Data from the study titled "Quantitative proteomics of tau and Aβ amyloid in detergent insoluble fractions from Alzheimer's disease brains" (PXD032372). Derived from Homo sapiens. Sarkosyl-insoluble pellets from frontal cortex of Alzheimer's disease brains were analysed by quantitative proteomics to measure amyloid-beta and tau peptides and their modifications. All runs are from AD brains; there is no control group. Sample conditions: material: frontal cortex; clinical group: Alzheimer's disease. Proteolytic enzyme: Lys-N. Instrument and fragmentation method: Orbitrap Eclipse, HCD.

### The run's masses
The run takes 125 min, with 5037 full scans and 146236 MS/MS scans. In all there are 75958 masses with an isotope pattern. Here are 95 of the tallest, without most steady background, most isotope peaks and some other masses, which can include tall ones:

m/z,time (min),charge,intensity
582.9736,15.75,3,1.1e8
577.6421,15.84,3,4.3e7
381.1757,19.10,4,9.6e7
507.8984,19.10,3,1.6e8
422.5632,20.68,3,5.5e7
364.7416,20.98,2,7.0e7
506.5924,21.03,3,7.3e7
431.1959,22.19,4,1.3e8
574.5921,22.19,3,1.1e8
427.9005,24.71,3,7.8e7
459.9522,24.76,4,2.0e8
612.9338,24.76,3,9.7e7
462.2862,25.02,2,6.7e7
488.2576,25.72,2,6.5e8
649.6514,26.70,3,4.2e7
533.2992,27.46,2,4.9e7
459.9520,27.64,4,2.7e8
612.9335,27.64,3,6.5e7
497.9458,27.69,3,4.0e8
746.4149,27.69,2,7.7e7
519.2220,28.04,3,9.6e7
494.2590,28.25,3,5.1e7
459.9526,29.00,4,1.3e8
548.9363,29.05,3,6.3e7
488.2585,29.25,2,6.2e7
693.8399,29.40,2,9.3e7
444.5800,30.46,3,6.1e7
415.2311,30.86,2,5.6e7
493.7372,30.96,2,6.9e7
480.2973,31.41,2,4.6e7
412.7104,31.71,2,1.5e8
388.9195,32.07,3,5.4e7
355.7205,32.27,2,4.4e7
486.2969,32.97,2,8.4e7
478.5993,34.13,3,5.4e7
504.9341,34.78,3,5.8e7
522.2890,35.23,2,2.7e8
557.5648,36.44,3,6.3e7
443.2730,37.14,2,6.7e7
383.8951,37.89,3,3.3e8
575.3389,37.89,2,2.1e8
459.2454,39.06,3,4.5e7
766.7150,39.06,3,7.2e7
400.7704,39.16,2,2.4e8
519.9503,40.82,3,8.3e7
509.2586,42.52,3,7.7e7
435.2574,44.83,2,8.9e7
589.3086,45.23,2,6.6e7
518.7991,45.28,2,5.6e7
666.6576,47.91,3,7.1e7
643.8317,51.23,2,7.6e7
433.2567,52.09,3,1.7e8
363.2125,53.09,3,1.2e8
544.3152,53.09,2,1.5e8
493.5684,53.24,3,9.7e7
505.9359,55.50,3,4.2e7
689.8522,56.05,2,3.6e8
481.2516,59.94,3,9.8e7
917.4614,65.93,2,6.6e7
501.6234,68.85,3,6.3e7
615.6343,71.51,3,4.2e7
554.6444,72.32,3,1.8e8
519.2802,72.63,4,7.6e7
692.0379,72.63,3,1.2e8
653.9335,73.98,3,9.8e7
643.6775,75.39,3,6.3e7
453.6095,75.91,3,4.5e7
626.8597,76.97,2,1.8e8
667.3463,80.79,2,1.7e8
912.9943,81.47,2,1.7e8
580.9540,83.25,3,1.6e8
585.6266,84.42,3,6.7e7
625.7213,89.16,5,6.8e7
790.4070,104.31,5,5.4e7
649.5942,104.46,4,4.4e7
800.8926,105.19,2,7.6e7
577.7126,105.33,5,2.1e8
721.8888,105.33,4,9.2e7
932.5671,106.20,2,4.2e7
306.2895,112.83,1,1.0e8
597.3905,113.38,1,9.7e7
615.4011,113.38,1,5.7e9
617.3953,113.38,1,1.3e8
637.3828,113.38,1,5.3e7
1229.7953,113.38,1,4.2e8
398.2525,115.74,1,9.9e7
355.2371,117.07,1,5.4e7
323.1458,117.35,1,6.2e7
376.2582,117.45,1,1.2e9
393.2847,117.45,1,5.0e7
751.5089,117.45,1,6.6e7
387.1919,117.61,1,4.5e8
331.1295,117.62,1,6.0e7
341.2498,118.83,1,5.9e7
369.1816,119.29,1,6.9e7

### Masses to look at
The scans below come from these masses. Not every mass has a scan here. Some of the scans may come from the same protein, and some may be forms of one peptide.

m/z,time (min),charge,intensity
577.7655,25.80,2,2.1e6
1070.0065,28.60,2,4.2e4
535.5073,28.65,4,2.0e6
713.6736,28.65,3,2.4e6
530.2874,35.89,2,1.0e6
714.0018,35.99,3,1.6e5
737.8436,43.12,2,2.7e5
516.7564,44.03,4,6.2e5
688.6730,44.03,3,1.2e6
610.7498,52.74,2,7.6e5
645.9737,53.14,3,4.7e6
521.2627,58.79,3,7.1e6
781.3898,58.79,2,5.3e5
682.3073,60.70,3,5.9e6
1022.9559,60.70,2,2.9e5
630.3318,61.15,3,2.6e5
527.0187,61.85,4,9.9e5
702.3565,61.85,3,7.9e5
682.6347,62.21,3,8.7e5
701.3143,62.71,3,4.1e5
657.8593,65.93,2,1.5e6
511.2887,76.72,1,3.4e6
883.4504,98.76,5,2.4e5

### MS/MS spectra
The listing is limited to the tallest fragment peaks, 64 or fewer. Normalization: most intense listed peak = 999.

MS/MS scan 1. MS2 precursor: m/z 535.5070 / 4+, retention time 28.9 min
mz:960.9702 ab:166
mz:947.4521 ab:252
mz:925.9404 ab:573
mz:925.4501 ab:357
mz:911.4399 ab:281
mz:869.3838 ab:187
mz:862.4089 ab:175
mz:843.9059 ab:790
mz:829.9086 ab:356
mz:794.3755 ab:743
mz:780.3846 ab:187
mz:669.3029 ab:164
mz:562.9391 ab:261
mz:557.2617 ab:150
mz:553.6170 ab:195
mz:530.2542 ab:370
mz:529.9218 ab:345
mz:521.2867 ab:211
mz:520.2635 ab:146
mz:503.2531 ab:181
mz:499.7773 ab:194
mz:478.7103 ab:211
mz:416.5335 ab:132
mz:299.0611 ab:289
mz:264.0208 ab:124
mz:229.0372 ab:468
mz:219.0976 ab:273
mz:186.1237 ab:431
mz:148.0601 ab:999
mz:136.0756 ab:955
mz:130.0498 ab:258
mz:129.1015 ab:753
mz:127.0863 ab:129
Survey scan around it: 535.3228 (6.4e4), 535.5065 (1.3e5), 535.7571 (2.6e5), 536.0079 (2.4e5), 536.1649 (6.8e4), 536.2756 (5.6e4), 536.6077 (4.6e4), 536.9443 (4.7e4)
Call: KIGGSERC(cam)PRC(cam)SQAVYAAE (confidence 0.90)
Marked peaks:
m/z 148.0601: y1+
m/z 219.0976: y2+
m/z 794.3755: b14++
m/z 529.9218: b14+++
m/z 843.9059: b15++
m/z 562.9391: b15+++
m/z 925.4501: b16++
m/z 960.9702: b17++
m/z 130.0498: y1-H2O+
m/z 136.0756: imm. Y
m/z 530.2542: b14+++ isotope

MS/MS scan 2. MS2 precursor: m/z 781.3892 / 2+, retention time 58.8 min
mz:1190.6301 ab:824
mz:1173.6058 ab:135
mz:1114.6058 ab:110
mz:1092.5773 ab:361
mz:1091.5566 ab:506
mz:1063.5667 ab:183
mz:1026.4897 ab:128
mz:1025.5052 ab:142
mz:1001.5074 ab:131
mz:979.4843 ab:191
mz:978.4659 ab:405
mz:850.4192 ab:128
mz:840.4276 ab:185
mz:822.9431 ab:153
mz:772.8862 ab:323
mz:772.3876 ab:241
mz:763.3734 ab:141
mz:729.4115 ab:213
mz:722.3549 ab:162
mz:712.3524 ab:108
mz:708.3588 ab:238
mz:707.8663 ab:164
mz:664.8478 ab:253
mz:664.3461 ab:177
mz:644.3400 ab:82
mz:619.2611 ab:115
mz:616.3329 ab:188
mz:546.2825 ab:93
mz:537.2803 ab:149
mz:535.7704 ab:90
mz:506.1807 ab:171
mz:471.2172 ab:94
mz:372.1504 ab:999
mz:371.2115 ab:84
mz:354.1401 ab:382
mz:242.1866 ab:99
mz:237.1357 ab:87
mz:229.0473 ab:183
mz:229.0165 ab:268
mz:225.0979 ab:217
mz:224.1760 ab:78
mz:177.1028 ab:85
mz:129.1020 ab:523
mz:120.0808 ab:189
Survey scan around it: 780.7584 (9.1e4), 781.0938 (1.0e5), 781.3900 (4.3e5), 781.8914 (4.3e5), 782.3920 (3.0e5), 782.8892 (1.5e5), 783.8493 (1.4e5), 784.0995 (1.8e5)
Call: KGFGFGQGAGALVHSE (confidence 0.99)
Marked peaks:
m/z 372.1504: y3+
m/z 471.2172: y4+
m/z 712.3524: y7+
m/z 840.4276: y9+
m/z 1025.5052: y11+
m/z 537.2803: b5+
m/z 722.3549: b7+
m/z 850.4192: b9+
m/z 978.4659: b11+
m/z 1091.5566: b12+
m/z 546.2825: b12++
m/z 1190.6301: b13+
m/z 664.3461: b14++
m/z 707.8663: b15++
m/z 354.1401: y3-H2O+
m/z 1173.6058: b13-NH3+
m/z 1063.5667: a12+
m/z 772.3876: prec-H2O++
m/z 772.8862: prec-NH3++
m/z 225.0979: internal HS
m/z 237.1357: internal VH
m/z 120.0808: imm. F
m/z 664.8478: b14++ isotope

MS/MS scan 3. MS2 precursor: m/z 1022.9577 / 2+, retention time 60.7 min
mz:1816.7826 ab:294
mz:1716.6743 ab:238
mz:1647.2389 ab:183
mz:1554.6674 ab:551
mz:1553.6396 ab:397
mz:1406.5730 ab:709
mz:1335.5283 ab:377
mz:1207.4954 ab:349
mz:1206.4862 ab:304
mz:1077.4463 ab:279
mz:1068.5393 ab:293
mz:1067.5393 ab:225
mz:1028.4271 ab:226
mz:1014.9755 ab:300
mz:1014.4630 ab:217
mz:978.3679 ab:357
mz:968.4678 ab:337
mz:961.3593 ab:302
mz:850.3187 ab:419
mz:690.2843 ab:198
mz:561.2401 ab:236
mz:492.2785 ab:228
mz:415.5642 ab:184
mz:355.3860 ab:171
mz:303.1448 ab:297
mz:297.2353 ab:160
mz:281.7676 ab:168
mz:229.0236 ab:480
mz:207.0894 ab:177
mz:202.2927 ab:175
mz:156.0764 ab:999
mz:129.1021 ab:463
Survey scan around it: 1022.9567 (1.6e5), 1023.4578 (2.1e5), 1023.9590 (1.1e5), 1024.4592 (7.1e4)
Call: KTVYFAEEVQC(cam)EGNSFH (confidence 0.99)
Marked peaks:
m/z 156.0764: y1+
m/z 303.1448: y2+
m/z 561.2401: y5+
m/z 690.2843: y6+
m/z 850.3187: y7+
m/z 978.3679: y8+
m/z 1077.4463: y9+
m/z 1206.4862: y10+
m/z 1335.5283: y11+
m/z 1406.5730: y12+
m/z 1553.6396: y13+
m/z 1716.6743: y14+
m/z 492.2785: b4+
m/z 968.4678: b8+
m/z 1067.5393: b9+
m/z 961.3593: y8-NH3+
m/z 1014.4630: prec-NH3++
m/z 1068.5393: b9+ isotope
m/z 1207.4954: y10+ isotope

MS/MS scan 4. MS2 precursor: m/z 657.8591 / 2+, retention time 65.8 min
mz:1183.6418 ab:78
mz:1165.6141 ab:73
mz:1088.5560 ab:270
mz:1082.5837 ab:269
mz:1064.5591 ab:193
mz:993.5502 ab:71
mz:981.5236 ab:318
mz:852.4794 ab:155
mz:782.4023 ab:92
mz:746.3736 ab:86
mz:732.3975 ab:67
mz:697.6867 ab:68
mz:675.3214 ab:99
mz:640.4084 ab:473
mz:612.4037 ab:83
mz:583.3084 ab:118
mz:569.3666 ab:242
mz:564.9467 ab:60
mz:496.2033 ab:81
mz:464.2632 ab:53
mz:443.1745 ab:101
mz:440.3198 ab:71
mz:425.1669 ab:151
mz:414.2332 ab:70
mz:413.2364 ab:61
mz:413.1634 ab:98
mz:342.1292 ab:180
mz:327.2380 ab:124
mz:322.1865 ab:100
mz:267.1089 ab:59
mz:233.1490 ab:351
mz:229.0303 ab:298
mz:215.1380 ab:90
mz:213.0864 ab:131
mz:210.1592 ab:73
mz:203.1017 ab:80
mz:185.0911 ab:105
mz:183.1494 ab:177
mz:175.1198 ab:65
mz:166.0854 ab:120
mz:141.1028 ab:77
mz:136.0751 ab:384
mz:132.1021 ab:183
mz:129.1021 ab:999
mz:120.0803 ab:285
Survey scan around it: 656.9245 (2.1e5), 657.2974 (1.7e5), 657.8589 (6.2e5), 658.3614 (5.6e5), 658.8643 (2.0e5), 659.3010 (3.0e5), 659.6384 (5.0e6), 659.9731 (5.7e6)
Call: KVVLEAPDETTL (confidence 0.99)
Marked peaks:
m/z 132.1021: y1+
m/z 233.1490: y2+
m/z 675.3214: y6+
m/z 327.2380: b3+
m/z 440.3198: b4+
m/z 569.3666: b5+
m/z 640.4084: b6+
m/z 852.4794: b8+
m/z 981.5236: b9+
m/z 1082.5837: b10+
m/z 1183.6418: b11+
m/z 215.1380: y2-H2O+
m/z 210.1592: b2-H2O+
m/z 1064.5591: b10-H2O+
m/z 1165.6141: b11-H2O+
m/z 583.3084: b11-H2O++
m/z 342.1292: internal PDE
m/z 443.1745: internal PDET

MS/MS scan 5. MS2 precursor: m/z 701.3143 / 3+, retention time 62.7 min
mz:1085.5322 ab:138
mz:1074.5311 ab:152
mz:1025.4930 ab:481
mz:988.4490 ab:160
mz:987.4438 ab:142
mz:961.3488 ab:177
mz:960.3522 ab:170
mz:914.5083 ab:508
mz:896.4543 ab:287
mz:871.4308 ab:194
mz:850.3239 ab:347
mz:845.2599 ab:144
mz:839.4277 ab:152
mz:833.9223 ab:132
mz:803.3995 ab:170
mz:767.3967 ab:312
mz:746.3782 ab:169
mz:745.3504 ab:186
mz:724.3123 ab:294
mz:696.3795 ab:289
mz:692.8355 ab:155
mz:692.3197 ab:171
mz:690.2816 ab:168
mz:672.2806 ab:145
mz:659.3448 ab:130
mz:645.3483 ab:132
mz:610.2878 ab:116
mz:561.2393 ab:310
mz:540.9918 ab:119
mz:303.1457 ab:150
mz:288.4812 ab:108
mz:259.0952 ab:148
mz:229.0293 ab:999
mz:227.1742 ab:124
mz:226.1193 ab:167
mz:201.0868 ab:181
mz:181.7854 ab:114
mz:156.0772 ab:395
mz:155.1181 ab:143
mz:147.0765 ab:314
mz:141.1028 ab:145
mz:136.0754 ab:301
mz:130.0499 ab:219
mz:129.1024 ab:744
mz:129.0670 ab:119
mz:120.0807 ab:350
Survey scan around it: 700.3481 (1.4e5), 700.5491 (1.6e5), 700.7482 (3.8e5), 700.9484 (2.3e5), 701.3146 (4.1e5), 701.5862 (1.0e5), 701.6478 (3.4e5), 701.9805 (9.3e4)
Call: (cam)-KTVYFAEEVQC(cam)EGNSFH (confidence 0.15); alternatively K(cam)TVYFAEEVQC(cam)EGNSFH (confidence 0.05); alternatively KTVYFAE(cam)EVQC(cam)EGNSFH (confidence 0.05)
Positional isomers that this scan does not fully resolve.
Marked peaks (top candidate):
m/z 156.0772: y1+
m/z 303.1457: y2+
m/z 561.2393: y5+
m/z 690.2816: y6+
m/z 850.3239: y7+
m/z 696.3795: b5+
m/z 767.3967: b6+
m/z 896.4543: b7+
m/z 1025.4930: b8+
m/z 672.2806: y6-H2O+
m/z 960.3522: y8-H2O+
m/z 961.3488: y8-NH3+
m/z 120.0807: imm. F
m/z 136.0754: imm. Y

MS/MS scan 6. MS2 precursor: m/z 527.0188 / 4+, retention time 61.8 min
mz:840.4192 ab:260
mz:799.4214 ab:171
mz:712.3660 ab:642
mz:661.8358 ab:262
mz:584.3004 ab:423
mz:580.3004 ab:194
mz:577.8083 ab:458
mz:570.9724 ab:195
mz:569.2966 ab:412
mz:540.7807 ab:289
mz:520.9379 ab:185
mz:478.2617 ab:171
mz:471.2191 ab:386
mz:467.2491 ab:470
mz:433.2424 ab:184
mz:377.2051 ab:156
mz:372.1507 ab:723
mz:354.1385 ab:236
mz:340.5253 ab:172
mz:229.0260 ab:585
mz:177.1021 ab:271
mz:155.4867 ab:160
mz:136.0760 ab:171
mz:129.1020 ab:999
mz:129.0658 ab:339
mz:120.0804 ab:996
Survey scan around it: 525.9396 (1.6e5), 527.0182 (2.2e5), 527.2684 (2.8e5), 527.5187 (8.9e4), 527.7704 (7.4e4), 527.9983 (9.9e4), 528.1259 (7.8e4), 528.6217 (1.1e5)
Compared with scan 2, the neutral mass is about 543.28 Da heavier. Recurring here: scan 2's y3+, y4+, y7+ and y9+.
Call: KNFGPKGFGFGQGAGALVHSE (confidence 0.90)
Marked peaks:
m/z 372.1507: y3+
m/z 471.2191: y4+
m/z 584.3004: y5+
m/z 712.3660: y7+
m/z 840.4192: y9+
m/z 467.2491: b9++
m/z 540.7807: b10++
m/z 569.2966: b11++
m/z 661.8358: b13++
m/z 354.1385: y3-H2O+
m/z 129.0658: internal GA
m/z 120.0804: imm. F

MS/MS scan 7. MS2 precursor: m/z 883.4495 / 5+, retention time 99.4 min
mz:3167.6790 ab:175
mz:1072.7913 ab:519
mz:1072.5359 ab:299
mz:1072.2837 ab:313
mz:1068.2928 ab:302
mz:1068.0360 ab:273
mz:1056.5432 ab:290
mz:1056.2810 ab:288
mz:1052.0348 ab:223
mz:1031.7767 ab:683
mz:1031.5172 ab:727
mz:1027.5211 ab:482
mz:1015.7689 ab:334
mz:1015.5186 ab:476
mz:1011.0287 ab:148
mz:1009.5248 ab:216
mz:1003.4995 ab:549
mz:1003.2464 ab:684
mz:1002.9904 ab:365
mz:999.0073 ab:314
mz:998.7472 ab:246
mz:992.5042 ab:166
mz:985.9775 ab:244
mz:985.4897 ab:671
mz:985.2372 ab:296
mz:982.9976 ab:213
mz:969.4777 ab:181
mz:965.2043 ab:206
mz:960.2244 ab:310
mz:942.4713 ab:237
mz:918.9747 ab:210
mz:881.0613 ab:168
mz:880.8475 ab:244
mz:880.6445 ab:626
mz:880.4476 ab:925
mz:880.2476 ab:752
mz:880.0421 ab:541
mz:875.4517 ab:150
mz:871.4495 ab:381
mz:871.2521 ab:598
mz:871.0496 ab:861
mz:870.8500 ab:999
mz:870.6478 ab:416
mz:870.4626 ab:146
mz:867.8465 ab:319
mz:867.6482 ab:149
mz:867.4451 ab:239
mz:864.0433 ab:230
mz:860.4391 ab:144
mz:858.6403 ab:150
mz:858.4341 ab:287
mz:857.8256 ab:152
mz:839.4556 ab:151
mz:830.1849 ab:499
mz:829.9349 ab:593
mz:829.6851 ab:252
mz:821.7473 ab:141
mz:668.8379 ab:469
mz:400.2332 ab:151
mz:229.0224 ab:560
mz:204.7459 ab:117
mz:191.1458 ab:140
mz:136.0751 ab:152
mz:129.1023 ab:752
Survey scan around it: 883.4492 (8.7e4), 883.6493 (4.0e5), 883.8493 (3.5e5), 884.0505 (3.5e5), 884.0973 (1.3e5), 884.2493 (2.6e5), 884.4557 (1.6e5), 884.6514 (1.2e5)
Call: none found

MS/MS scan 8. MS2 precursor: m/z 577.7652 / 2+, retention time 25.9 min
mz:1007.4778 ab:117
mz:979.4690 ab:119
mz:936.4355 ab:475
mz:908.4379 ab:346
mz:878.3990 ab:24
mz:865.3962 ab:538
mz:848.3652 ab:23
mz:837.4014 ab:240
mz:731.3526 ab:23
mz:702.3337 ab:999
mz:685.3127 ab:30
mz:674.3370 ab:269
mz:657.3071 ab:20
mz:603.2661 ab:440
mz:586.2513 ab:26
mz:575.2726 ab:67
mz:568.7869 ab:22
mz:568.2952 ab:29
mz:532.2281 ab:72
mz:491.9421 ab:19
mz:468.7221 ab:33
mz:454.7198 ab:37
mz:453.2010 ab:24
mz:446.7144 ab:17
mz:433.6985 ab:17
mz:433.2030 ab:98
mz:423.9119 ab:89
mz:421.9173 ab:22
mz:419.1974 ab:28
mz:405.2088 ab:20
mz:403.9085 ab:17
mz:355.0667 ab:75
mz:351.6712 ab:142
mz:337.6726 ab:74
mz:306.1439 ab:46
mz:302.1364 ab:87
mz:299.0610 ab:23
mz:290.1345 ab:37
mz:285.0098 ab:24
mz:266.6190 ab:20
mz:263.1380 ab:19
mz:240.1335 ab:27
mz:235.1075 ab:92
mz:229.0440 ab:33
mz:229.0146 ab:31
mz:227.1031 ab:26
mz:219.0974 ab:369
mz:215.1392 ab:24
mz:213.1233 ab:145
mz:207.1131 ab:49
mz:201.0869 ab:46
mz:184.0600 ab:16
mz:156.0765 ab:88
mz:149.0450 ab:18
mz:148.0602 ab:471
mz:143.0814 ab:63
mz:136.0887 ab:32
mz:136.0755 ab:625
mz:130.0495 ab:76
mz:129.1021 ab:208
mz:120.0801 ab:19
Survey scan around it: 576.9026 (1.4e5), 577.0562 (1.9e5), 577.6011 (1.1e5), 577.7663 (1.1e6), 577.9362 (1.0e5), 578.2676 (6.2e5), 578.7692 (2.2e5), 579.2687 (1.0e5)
Relative to scan 1, this peptide measures about 984.48 Da lighter. Recurring here: scan 1's y1+ and y2+. Shifted by that mass, divided by the ion's charge: scan 1's b14++ to 302.1364 (b5++ here), b15++ to 351.6712 (b6++ here), b16++ to 433.2030 (b7++ here), b17++ to 468.7221 (b8++ here).
Call: RC(cam)SQAVYAAE (confidence 0.99)
Marked peaks:
m/z 148.0602: y1+
m/z 219.0974: y2+
m/z 290.1345: y3+
m/z 453.2010: y4+
m/z 532.2281: b4+
m/z 603.2661: b5+
m/z 302.1364: b5++
m/z 702.3337: b6+
m/z 351.6712: b6++
m/z 865.3962: b7+
m/z 433.2030: b7++
m/z 936.4355: b8+
m/z 468.7221: b8++
m/z 1007.4778: b9+
m/z 130.0495: y1-H2O+
m/z 201.0869: y2-H2O+
m/z 685.3127: b6-NH3+
m/z 848.3652: b7-NH3+
m/z 575.2726: a5+
m/z 674.3370: a6+
m/z 837.4014: a7+
m/z 908.4379: a8+
m/z 143.0814: internal AA
m/z 207.1131: internal YA-CO
m/z 235.1075: internal YA
m/z 263.1380: internal VY
m/z 306.1439: internal YAA
m/z 136.0755: imm. Y

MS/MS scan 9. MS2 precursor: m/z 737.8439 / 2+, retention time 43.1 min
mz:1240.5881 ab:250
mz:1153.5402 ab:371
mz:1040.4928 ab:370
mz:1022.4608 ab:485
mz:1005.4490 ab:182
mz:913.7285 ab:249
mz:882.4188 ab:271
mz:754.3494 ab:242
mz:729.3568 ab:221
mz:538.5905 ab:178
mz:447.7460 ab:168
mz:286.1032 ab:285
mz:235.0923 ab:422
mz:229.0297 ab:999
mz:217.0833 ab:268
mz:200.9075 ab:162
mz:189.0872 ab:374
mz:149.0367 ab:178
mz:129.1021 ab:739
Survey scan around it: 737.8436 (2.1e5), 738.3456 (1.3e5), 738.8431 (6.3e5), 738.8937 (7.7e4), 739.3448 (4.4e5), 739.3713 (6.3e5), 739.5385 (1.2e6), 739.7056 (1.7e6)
Call: KGYGYGQGAGTLSTD (confidence 0.90)
Marked peaks:
m/z 235.0923: y2+
m/z 754.3494: b7+
m/z 882.4188: b9+
m/z 1040.4928: b11+
m/z 1240.5881: b13+
m/z 217.0833: y2-H2O+
m/z 1022.4608: b11-H2O+

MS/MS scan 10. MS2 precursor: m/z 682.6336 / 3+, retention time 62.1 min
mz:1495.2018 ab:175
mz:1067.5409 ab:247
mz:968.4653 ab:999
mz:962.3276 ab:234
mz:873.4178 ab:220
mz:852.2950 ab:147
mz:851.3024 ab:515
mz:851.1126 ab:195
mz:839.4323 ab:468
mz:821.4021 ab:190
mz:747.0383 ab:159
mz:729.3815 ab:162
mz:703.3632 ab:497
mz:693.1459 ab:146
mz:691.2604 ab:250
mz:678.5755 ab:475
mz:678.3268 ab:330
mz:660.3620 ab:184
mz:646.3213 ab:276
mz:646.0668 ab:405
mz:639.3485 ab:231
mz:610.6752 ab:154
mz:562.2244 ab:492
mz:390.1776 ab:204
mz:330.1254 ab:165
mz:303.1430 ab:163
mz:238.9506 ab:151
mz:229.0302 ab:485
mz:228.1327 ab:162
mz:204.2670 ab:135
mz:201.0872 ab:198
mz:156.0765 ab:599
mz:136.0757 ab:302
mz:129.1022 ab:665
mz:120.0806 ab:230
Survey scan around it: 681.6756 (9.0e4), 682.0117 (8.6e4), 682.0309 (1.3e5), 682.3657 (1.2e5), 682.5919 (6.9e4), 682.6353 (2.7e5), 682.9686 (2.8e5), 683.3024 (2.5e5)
Against scan 3, the neutral mass is about 0.98 Da heavier. Shared peaks include scan 3's b8+, b9+, y1+ and y2+. Shifted by that mass: that scan's y5+ to 562.2244, y6+ to 691.2604, y7+ to 851.3024.
Call: KTVYFAEEVQC(cam)EGN(deam)SFH (confidence 0.98)
Marked peaks:
m/z 156.0765: y1+
m/z 303.1430: y2+
m/z 390.1776: y3+
m/z 562.2244: y5+
m/z 691.2604: y6+
m/z 851.3024: y7+
m/z 639.3485: b5+
m/z 839.4323: b7+
m/z 968.4653: b8+
m/z 1067.5409: b9+
m/z 678.3268: b11++
m/z 962.3276: y8-NH3+
m/z 201.0872: internal AE
m/z 228.1327: internal VQ
m/z 120.0806: imm. F
m/z 136.0757: imm. Y

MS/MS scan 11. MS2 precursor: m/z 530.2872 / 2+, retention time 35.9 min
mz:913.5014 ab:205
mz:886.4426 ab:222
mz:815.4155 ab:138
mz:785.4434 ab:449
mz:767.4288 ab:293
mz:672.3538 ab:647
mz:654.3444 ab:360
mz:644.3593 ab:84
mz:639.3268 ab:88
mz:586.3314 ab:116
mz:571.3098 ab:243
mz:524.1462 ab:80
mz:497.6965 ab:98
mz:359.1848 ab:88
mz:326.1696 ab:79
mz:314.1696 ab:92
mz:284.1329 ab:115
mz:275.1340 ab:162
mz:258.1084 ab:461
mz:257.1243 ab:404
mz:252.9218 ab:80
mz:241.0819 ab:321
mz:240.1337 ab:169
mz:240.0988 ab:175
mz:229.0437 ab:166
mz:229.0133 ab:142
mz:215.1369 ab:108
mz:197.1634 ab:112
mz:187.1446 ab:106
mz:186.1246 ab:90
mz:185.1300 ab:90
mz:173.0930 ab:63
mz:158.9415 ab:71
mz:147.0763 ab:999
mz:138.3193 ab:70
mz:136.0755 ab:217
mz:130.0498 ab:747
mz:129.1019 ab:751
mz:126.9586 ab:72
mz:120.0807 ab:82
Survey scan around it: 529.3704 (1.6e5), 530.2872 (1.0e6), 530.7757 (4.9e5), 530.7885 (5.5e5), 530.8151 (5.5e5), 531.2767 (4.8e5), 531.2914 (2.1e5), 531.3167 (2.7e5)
Call: KELAETLQQ (confidence 0.99)
Marked peaks:
m/z 147.0763: y1+
m/z 275.1340: y2+
m/z 571.3098: b5+
m/z 672.3538: b6+
m/z 785.4434: b7+
m/z 913.5014: b8+
m/z 130.0498: y1-NH3+
m/z 257.1243: y2-H2O+
m/z 258.1084: y2-NH3+
m/z 240.1337: b2-H2O+
m/z 654.3444: b6-H2O+
m/z 767.4288: b7-H2O+
m/z 644.3593: a6+
m/z 185.1300: internal LA
m/z 187.1446: internal TL-CO
m/z 215.1369: internal TL
m/z 314.1696: internal ELA

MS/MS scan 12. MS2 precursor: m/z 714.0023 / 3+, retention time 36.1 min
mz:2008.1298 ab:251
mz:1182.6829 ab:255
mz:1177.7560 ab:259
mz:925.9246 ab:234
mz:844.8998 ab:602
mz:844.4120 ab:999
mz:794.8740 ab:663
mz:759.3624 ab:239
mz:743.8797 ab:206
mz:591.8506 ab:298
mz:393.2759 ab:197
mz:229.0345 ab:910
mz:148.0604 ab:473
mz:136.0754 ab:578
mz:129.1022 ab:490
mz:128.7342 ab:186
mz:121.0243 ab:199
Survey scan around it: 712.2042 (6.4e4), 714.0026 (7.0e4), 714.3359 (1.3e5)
Compared with scan 1, this peptide measures about 0.99 Da heavier. The peaks in common include that scan's y1+. Moved by the same mass, divided by the ion's charge: that scan's b14++ to 794.8740, b15++ to 844.4120, b16++ to 925.9246.
Call: KIGGSERC(cam)PRC(cam)SQ(deam)AVYAAE (confidence 0.60); alternatively KIGGSERC(cam)PR(cit)C(cam)SQAVYAAE (confidence 0.10); alternatively KIGGSER(cit)C(cam)PRC(cam)SQAVYAAE (confidence 0.10)
Positional isomers that this scan does not fully resolve.
Marked peaks (top candidate):
m/z 148.0604: y1+
m/z 759.3624: b13++
m/z 794.8740: b14++
m/z 844.4120: b15++
m/z 925.9246: b16++
m/z 136.0754: imm. Y

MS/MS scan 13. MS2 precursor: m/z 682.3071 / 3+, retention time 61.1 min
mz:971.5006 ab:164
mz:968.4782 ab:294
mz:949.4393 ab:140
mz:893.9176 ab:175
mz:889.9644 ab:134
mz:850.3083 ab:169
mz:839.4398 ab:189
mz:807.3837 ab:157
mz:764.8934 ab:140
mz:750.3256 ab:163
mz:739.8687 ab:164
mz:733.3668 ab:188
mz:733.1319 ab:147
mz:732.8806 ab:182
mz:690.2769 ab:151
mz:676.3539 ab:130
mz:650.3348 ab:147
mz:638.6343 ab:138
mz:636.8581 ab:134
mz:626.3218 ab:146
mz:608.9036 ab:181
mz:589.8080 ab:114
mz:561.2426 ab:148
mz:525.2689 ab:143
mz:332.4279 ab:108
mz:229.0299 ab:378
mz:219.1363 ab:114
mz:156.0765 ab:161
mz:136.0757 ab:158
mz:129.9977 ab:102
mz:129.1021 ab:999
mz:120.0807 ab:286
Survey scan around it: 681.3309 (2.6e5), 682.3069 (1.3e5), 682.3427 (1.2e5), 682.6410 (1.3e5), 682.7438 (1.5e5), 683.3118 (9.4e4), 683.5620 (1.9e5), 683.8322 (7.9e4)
Same neutral mass as scan 3, in a different charge state and at about the same time. Shared peaks include scan 3's b8+, y1+, y5+, y6+ and y7+.
Call: KTVYFAEEVQC(cam)EGNSFH (confidence 0.90)
Marked peaks:
m/z 156.0765: y1+
m/z 561.2426: y5+
m/z 690.2769: y6+
m/z 850.3083: y7+
m/z 839.4398: b7+
m/z 968.4782: b8+
m/z 525.2689: b9-H2O++
m/z 120.0807: imm. F
m/z 136.0757: imm. Y

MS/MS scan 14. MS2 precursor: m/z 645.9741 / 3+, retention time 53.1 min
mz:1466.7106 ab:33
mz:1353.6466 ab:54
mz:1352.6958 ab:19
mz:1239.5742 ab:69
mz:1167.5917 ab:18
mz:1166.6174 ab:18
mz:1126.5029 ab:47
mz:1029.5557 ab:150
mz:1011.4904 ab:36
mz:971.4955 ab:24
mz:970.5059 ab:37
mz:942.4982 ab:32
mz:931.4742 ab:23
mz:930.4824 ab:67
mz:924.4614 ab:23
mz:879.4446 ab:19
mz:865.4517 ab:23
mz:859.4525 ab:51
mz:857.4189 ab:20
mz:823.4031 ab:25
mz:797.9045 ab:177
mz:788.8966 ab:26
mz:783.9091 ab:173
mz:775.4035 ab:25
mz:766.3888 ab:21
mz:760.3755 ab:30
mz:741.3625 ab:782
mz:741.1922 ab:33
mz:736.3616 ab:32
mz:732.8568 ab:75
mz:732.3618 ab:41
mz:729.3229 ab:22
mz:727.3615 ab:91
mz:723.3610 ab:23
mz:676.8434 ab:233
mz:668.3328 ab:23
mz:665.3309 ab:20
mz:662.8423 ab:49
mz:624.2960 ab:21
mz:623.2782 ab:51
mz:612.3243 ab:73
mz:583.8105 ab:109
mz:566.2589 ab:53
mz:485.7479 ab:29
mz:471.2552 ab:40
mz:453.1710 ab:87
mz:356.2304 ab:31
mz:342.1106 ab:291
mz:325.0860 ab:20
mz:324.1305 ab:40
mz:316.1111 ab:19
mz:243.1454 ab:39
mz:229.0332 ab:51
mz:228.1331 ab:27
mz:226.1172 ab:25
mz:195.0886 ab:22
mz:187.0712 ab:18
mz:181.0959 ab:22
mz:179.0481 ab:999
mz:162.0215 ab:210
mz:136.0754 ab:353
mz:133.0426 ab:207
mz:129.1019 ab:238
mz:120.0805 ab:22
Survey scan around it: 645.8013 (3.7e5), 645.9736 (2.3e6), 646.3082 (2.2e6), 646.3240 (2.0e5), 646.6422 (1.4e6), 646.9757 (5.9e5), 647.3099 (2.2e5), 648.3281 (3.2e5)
Call: KNLDSTTVAVHGEEIYC(cam) (confidence 0.99)
Marked peaks:
m/z 179.0481: y1+
m/z 342.1106: y2+
m/z 243.1454: b2+
m/z 356.2304: b3+
m/z 471.2552: b4+
m/z 760.3755: b7+
m/z 859.4525: b8+
m/z 930.4824: b9+
m/z 1029.5557: b10+
m/z 1166.6174: b11+
m/z 583.8105: b11++
m/z 612.3243: b12++
m/z 1352.6958: b13+
m/z 676.8434: b13++
m/z 741.3625: b14++
m/z 797.9045: b15++
m/z 879.4446: b16++
m/z 226.1172: b2-NH3+
m/z 668.3328: b13-NH3++
m/z 732.3618: b14-H2O++
m/z 732.8568: b14-NH3++
m/z 788.8966: b15-H2O++
m/z 187.0712: internal GE
m/z 195.0886: internal HG
m/z 228.1331: internal NL
m/z 316.1111: internal GEE
m/z 324.1305: internal HGE
m/z 453.1710: internal HGEE
m/z 133.0426: imm. C(cam)
m/z 136.0754: imm. Y

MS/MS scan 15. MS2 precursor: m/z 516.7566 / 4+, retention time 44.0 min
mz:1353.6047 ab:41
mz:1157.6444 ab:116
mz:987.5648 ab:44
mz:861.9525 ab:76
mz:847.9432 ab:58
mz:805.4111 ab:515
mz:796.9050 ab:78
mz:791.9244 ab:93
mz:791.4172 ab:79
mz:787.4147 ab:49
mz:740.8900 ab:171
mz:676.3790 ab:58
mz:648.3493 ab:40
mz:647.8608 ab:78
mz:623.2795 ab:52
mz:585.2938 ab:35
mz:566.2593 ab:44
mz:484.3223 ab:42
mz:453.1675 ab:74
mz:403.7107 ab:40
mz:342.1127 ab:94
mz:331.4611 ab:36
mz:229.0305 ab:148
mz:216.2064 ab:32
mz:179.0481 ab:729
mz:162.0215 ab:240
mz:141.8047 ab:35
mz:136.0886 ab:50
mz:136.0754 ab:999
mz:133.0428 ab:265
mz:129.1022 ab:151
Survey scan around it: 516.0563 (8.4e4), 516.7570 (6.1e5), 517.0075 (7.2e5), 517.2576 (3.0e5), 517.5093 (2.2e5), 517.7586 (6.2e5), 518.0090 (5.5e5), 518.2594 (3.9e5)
Against scan 14, the neutral mass is about 128.10 Da heavier. Recurring here: that scan's y1+ and y2+. Shifted by that mass, divided by the ion's charge: scan 14's b3+ to 484.3223 (b4+ here), b10+ to 1157.6444 (b11+ here), b11++ to 647.8608 (b12++ here), b13++ to 740.8900 (b14++ here), b14++ to 805.4111 (b15++ here).
Call: KKNLDSTTVAVHGEEIYC(cam) (confidence 0.99)
Marked peaks:
m/z 179.0481: y1+
m/z 342.1127: y2+
m/z 129.1022: b2++
m/z 484.3223: b4+
m/z 1157.6444: b11+
m/z 647.8608: b12++
m/z 740.8900: b14++
m/z 805.4111: b15++
m/z 861.9525: b16++
m/z 796.9050: b15-NH3++
m/z 133.0428: imm. C(cam)
m/z 136.0754: imm. Y

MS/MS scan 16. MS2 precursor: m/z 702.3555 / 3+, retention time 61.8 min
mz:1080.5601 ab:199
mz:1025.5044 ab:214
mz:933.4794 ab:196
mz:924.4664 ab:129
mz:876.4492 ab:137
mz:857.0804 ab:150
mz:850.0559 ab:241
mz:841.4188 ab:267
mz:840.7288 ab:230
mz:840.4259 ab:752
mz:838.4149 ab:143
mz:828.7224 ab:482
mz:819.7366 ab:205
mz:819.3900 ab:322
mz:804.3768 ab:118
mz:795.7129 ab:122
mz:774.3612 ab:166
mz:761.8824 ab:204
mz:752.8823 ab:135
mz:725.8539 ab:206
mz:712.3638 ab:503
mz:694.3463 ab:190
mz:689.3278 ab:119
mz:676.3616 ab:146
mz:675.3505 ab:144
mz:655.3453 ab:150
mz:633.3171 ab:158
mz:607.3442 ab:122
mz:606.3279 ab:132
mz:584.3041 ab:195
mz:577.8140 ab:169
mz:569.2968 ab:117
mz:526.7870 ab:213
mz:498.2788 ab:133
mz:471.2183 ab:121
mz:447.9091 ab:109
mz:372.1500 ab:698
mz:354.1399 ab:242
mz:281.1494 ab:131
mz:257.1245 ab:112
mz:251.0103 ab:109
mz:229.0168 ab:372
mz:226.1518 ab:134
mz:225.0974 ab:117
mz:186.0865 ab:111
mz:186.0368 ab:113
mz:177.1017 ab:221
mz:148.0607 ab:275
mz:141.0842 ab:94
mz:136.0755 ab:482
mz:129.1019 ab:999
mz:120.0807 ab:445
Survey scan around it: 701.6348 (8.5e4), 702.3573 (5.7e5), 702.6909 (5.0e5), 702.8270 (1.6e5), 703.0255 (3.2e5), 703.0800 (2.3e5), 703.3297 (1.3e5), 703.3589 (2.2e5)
The same neutral mass as scan 6, at another charge and at about the same time. Recurring here: that scan's b11++, y3+, y4+, y5+, y7+ and y9+.
Call: KNFGPKGFGFGQGAGALVHSE (confidence 0.99)
Marked peaks:
m/z 148.0607: y1+
m/z 372.1500: y3+
m/z 471.2183: y4+
m/z 584.3041: y5+
m/z 655.3453: y6+
m/z 712.3638: y7+
m/z 840.4259: y9+
m/z 1025.5044: y11+
m/z 933.4794: b9+
m/z 1080.5601: b10+
m/z 569.2968: b11++
m/z 633.3171: b12++
m/z 725.8539: b15++
m/z 354.1399: y3-H2O+
m/z 694.3463: y7-H2O+
m/z 752.8823: b16-NH3++
m/z 186.0865: internal GAG
m/z 257.1245: internal QGA
m/z 120.0807: imm. F

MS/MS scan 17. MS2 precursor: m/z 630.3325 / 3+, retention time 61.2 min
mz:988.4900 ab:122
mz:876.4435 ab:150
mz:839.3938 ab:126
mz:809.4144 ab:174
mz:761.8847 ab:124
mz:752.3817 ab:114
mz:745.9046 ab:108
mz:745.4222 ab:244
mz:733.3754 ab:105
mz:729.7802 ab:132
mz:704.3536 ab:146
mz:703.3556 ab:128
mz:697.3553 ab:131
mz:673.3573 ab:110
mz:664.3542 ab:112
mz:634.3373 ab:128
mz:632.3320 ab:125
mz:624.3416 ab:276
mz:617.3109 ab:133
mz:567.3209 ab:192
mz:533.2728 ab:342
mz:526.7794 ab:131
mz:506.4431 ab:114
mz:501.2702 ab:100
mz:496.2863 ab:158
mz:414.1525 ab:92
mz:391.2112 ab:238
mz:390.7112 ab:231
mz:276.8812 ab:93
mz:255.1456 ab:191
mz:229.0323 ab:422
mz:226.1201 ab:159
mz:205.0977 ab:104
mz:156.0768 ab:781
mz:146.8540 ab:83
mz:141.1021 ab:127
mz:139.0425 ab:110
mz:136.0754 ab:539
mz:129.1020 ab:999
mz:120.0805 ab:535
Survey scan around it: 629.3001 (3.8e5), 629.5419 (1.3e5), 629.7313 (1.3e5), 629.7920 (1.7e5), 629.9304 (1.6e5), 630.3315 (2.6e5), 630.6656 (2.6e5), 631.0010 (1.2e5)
Relative to scan 16, the neutral mass is about 216.07 Da lighter. Shifted by that mass: scan 16's y3+ to 156.0768 (y1+ here), y4+ to 255.1456 (y2+ here), y7+ to 496.2863 (y5+ here), y9+ to 624.3416 (y7+ here).
Call: KNFGPKGFGFGQGAGALVH (confidence 0.90)
Marked peaks:
m/z 156.0768: y1+
m/z 255.1456: y2+
m/z 496.2863: y5+
m/z 567.3209: y6+
m/z 624.3416: y7+
m/z 809.4144: y9+
m/z 673.3573: y14++
m/z 697.3553: b14++
m/z 226.1201: b2-NH3+
m/z 752.3817: b16-H2O++
m/z 634.3373: internal PKGFGF
m/z 120.0805: imm. F

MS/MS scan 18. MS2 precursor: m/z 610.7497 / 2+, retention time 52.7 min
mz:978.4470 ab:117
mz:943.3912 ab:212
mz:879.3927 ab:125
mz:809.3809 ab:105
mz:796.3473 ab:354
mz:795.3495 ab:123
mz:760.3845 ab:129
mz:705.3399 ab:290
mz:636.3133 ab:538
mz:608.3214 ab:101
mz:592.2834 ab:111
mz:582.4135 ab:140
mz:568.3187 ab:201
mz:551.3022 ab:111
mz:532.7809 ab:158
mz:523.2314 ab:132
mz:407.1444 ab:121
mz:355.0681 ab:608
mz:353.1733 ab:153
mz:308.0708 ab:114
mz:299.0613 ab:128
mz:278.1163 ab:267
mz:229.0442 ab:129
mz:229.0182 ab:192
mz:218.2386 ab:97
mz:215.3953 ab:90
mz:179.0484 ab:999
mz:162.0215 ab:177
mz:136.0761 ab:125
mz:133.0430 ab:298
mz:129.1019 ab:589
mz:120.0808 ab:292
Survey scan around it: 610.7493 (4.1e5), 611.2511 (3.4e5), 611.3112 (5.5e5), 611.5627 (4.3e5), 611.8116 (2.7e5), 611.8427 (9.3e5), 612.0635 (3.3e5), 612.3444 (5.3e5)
Call: KSC(cam)FLC(cam)M(ox)VC(cam) (confidence 0.99)
Marked peaks:
m/z 179.0484: y1+
m/z 278.1163: y2+
m/z 523.2314: b4+
m/z 636.3133: b5+
m/z 796.3473: b6+
m/z 943.3912: b7+
m/z 407.1444: y3-H2O+
m/z 978.4470: b8-CH4SO+
m/z 608.3214: a5+
m/z 120.0808: imm. F
m/z 133.0430: imm. C(cam)

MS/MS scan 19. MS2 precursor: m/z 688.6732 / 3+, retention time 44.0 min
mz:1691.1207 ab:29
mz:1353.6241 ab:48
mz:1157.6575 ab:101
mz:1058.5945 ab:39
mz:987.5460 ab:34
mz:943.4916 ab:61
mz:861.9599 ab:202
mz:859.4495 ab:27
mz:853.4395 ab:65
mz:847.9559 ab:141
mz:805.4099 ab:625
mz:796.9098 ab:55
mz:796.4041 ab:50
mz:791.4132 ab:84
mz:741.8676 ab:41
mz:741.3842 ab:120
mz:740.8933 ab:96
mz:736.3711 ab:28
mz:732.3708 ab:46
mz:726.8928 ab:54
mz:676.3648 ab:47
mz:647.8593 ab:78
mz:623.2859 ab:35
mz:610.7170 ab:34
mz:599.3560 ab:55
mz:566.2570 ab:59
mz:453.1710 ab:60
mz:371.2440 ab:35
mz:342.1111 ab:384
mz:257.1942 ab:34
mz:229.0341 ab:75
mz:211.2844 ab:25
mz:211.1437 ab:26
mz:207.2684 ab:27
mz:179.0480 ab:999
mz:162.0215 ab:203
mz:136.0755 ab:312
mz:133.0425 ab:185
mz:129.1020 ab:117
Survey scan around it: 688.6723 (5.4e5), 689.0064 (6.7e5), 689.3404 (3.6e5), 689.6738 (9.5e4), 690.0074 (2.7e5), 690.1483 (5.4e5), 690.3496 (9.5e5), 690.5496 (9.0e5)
The same neutral mass as scan 15, at another charge and at about the same time. The peaks in common include that scan's b2++, b11+, b12++, b14++, b15++, b16++, y1+ and y2+.
Call: KKNLDSTTVAVHGEEIYC(cam) (confidence 0.99)
Marked peaks:
m/z 179.0480: y1+
m/z 342.1111: y2+
m/z 257.1942: b2+
m/z 129.1020: b2++
m/z 371.2440: b3+
m/z 599.3560: b5+
m/z 987.5460: b9+
m/z 1058.5945: b10+
m/z 1157.6575: b11+
m/z 647.8593: b12++
m/z 676.3648: b13++
m/z 740.8933: b14++
m/z 805.4099: b15++
m/z 861.9599: b16++
m/z 943.4916: b17++
m/z 732.3708: b14-NH3++
m/z 796.4041: b15-H2O++
m/z 796.9098: b15-NH3++
m/z 853.4395: b16-NH3++
m/z 453.1710: internal HGEE
m/z 133.0425: imm. C(cam)
m/z 136.0755: imm. Y

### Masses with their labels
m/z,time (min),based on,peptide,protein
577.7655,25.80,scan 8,RC(cam)SQAVYAAE,CSRP1
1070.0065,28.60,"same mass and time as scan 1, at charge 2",KIGGSERC(cam)PRC(cam)SQAVYAAE,CSRP1
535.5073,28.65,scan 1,KIGGSERC(cam)PRC(cam)SQAVYAAE,CSRP1
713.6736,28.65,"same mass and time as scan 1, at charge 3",KIGGSERC(cam)PRC(cam)SQAVYAAE,CSRP1
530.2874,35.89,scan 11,KELAETLQQ,PTRHD1
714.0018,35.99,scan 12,KIGGSERC(cam)PRC(cam)SQ(deam)AVYAAE (uncertain),"CSRP1, if the peptide is right"
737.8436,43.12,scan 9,KGYGYGQGAGTLSTD,CSRP1
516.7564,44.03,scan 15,KKNLDSTTVAVHGEEIYC(cam),CSRP1
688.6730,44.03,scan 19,KKNLDSTTVAVHGEEIYC(cam),CSRP1
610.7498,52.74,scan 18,KSC(cam)FLC(cam)M(ox)VC(cam),CSRP1
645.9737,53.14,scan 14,KNLDSTTVAVHGEEIYC(cam),CSRP1
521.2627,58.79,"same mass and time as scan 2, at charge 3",KGFGFGQGAGALVHSE,CSRP1
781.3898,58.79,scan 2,KGFGFGQGAGALVHSE,CSRP1
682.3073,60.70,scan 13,KTVYFAEEVQC(cam)EGNSFH,CSRP1
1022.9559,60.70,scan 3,KTVYFAEEVQC(cam)EGNSFH,CSRP1
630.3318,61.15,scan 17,KNFGPKGFGFGQGAGALVH,CSRP1
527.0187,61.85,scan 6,KNFGPKGFGFGQGAGALVHSE,CSRP1
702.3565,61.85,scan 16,KNFGPKGFGFGQGAGALVHSE,CSRP1
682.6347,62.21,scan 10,KTVYFAEEVQC(cam)EGN(deam)SFH,CSRP1
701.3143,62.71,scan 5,(cam)-KTVYFAEEVQC(cam)EGNSFH (only a guess),"CSRP1, if the peptide is right"
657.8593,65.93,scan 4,KVVLEAPDETTL,PTRHD1
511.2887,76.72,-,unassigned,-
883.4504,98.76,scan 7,unassigned,-

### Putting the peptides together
- Scans 1, 2, 3, 6, 8, 9, 10, 13, 14, 15, 16, 17, 18 and 19: 10 peptides of Cysteine and glycine-rich protein 1 (CSRP1, P21291). These scans cover residues 15-58, 69-83, 112-130 and 173-193 of its 193 residues. Scans 5 and 12 may belong here too.
- Scans 4 and 11: 2 peptides of Putative peptidyl-tRNA hydrolase PTRHD1 (PTRHD1, Q6GMV3). These scans cover residues 80-100 of its 140 residues.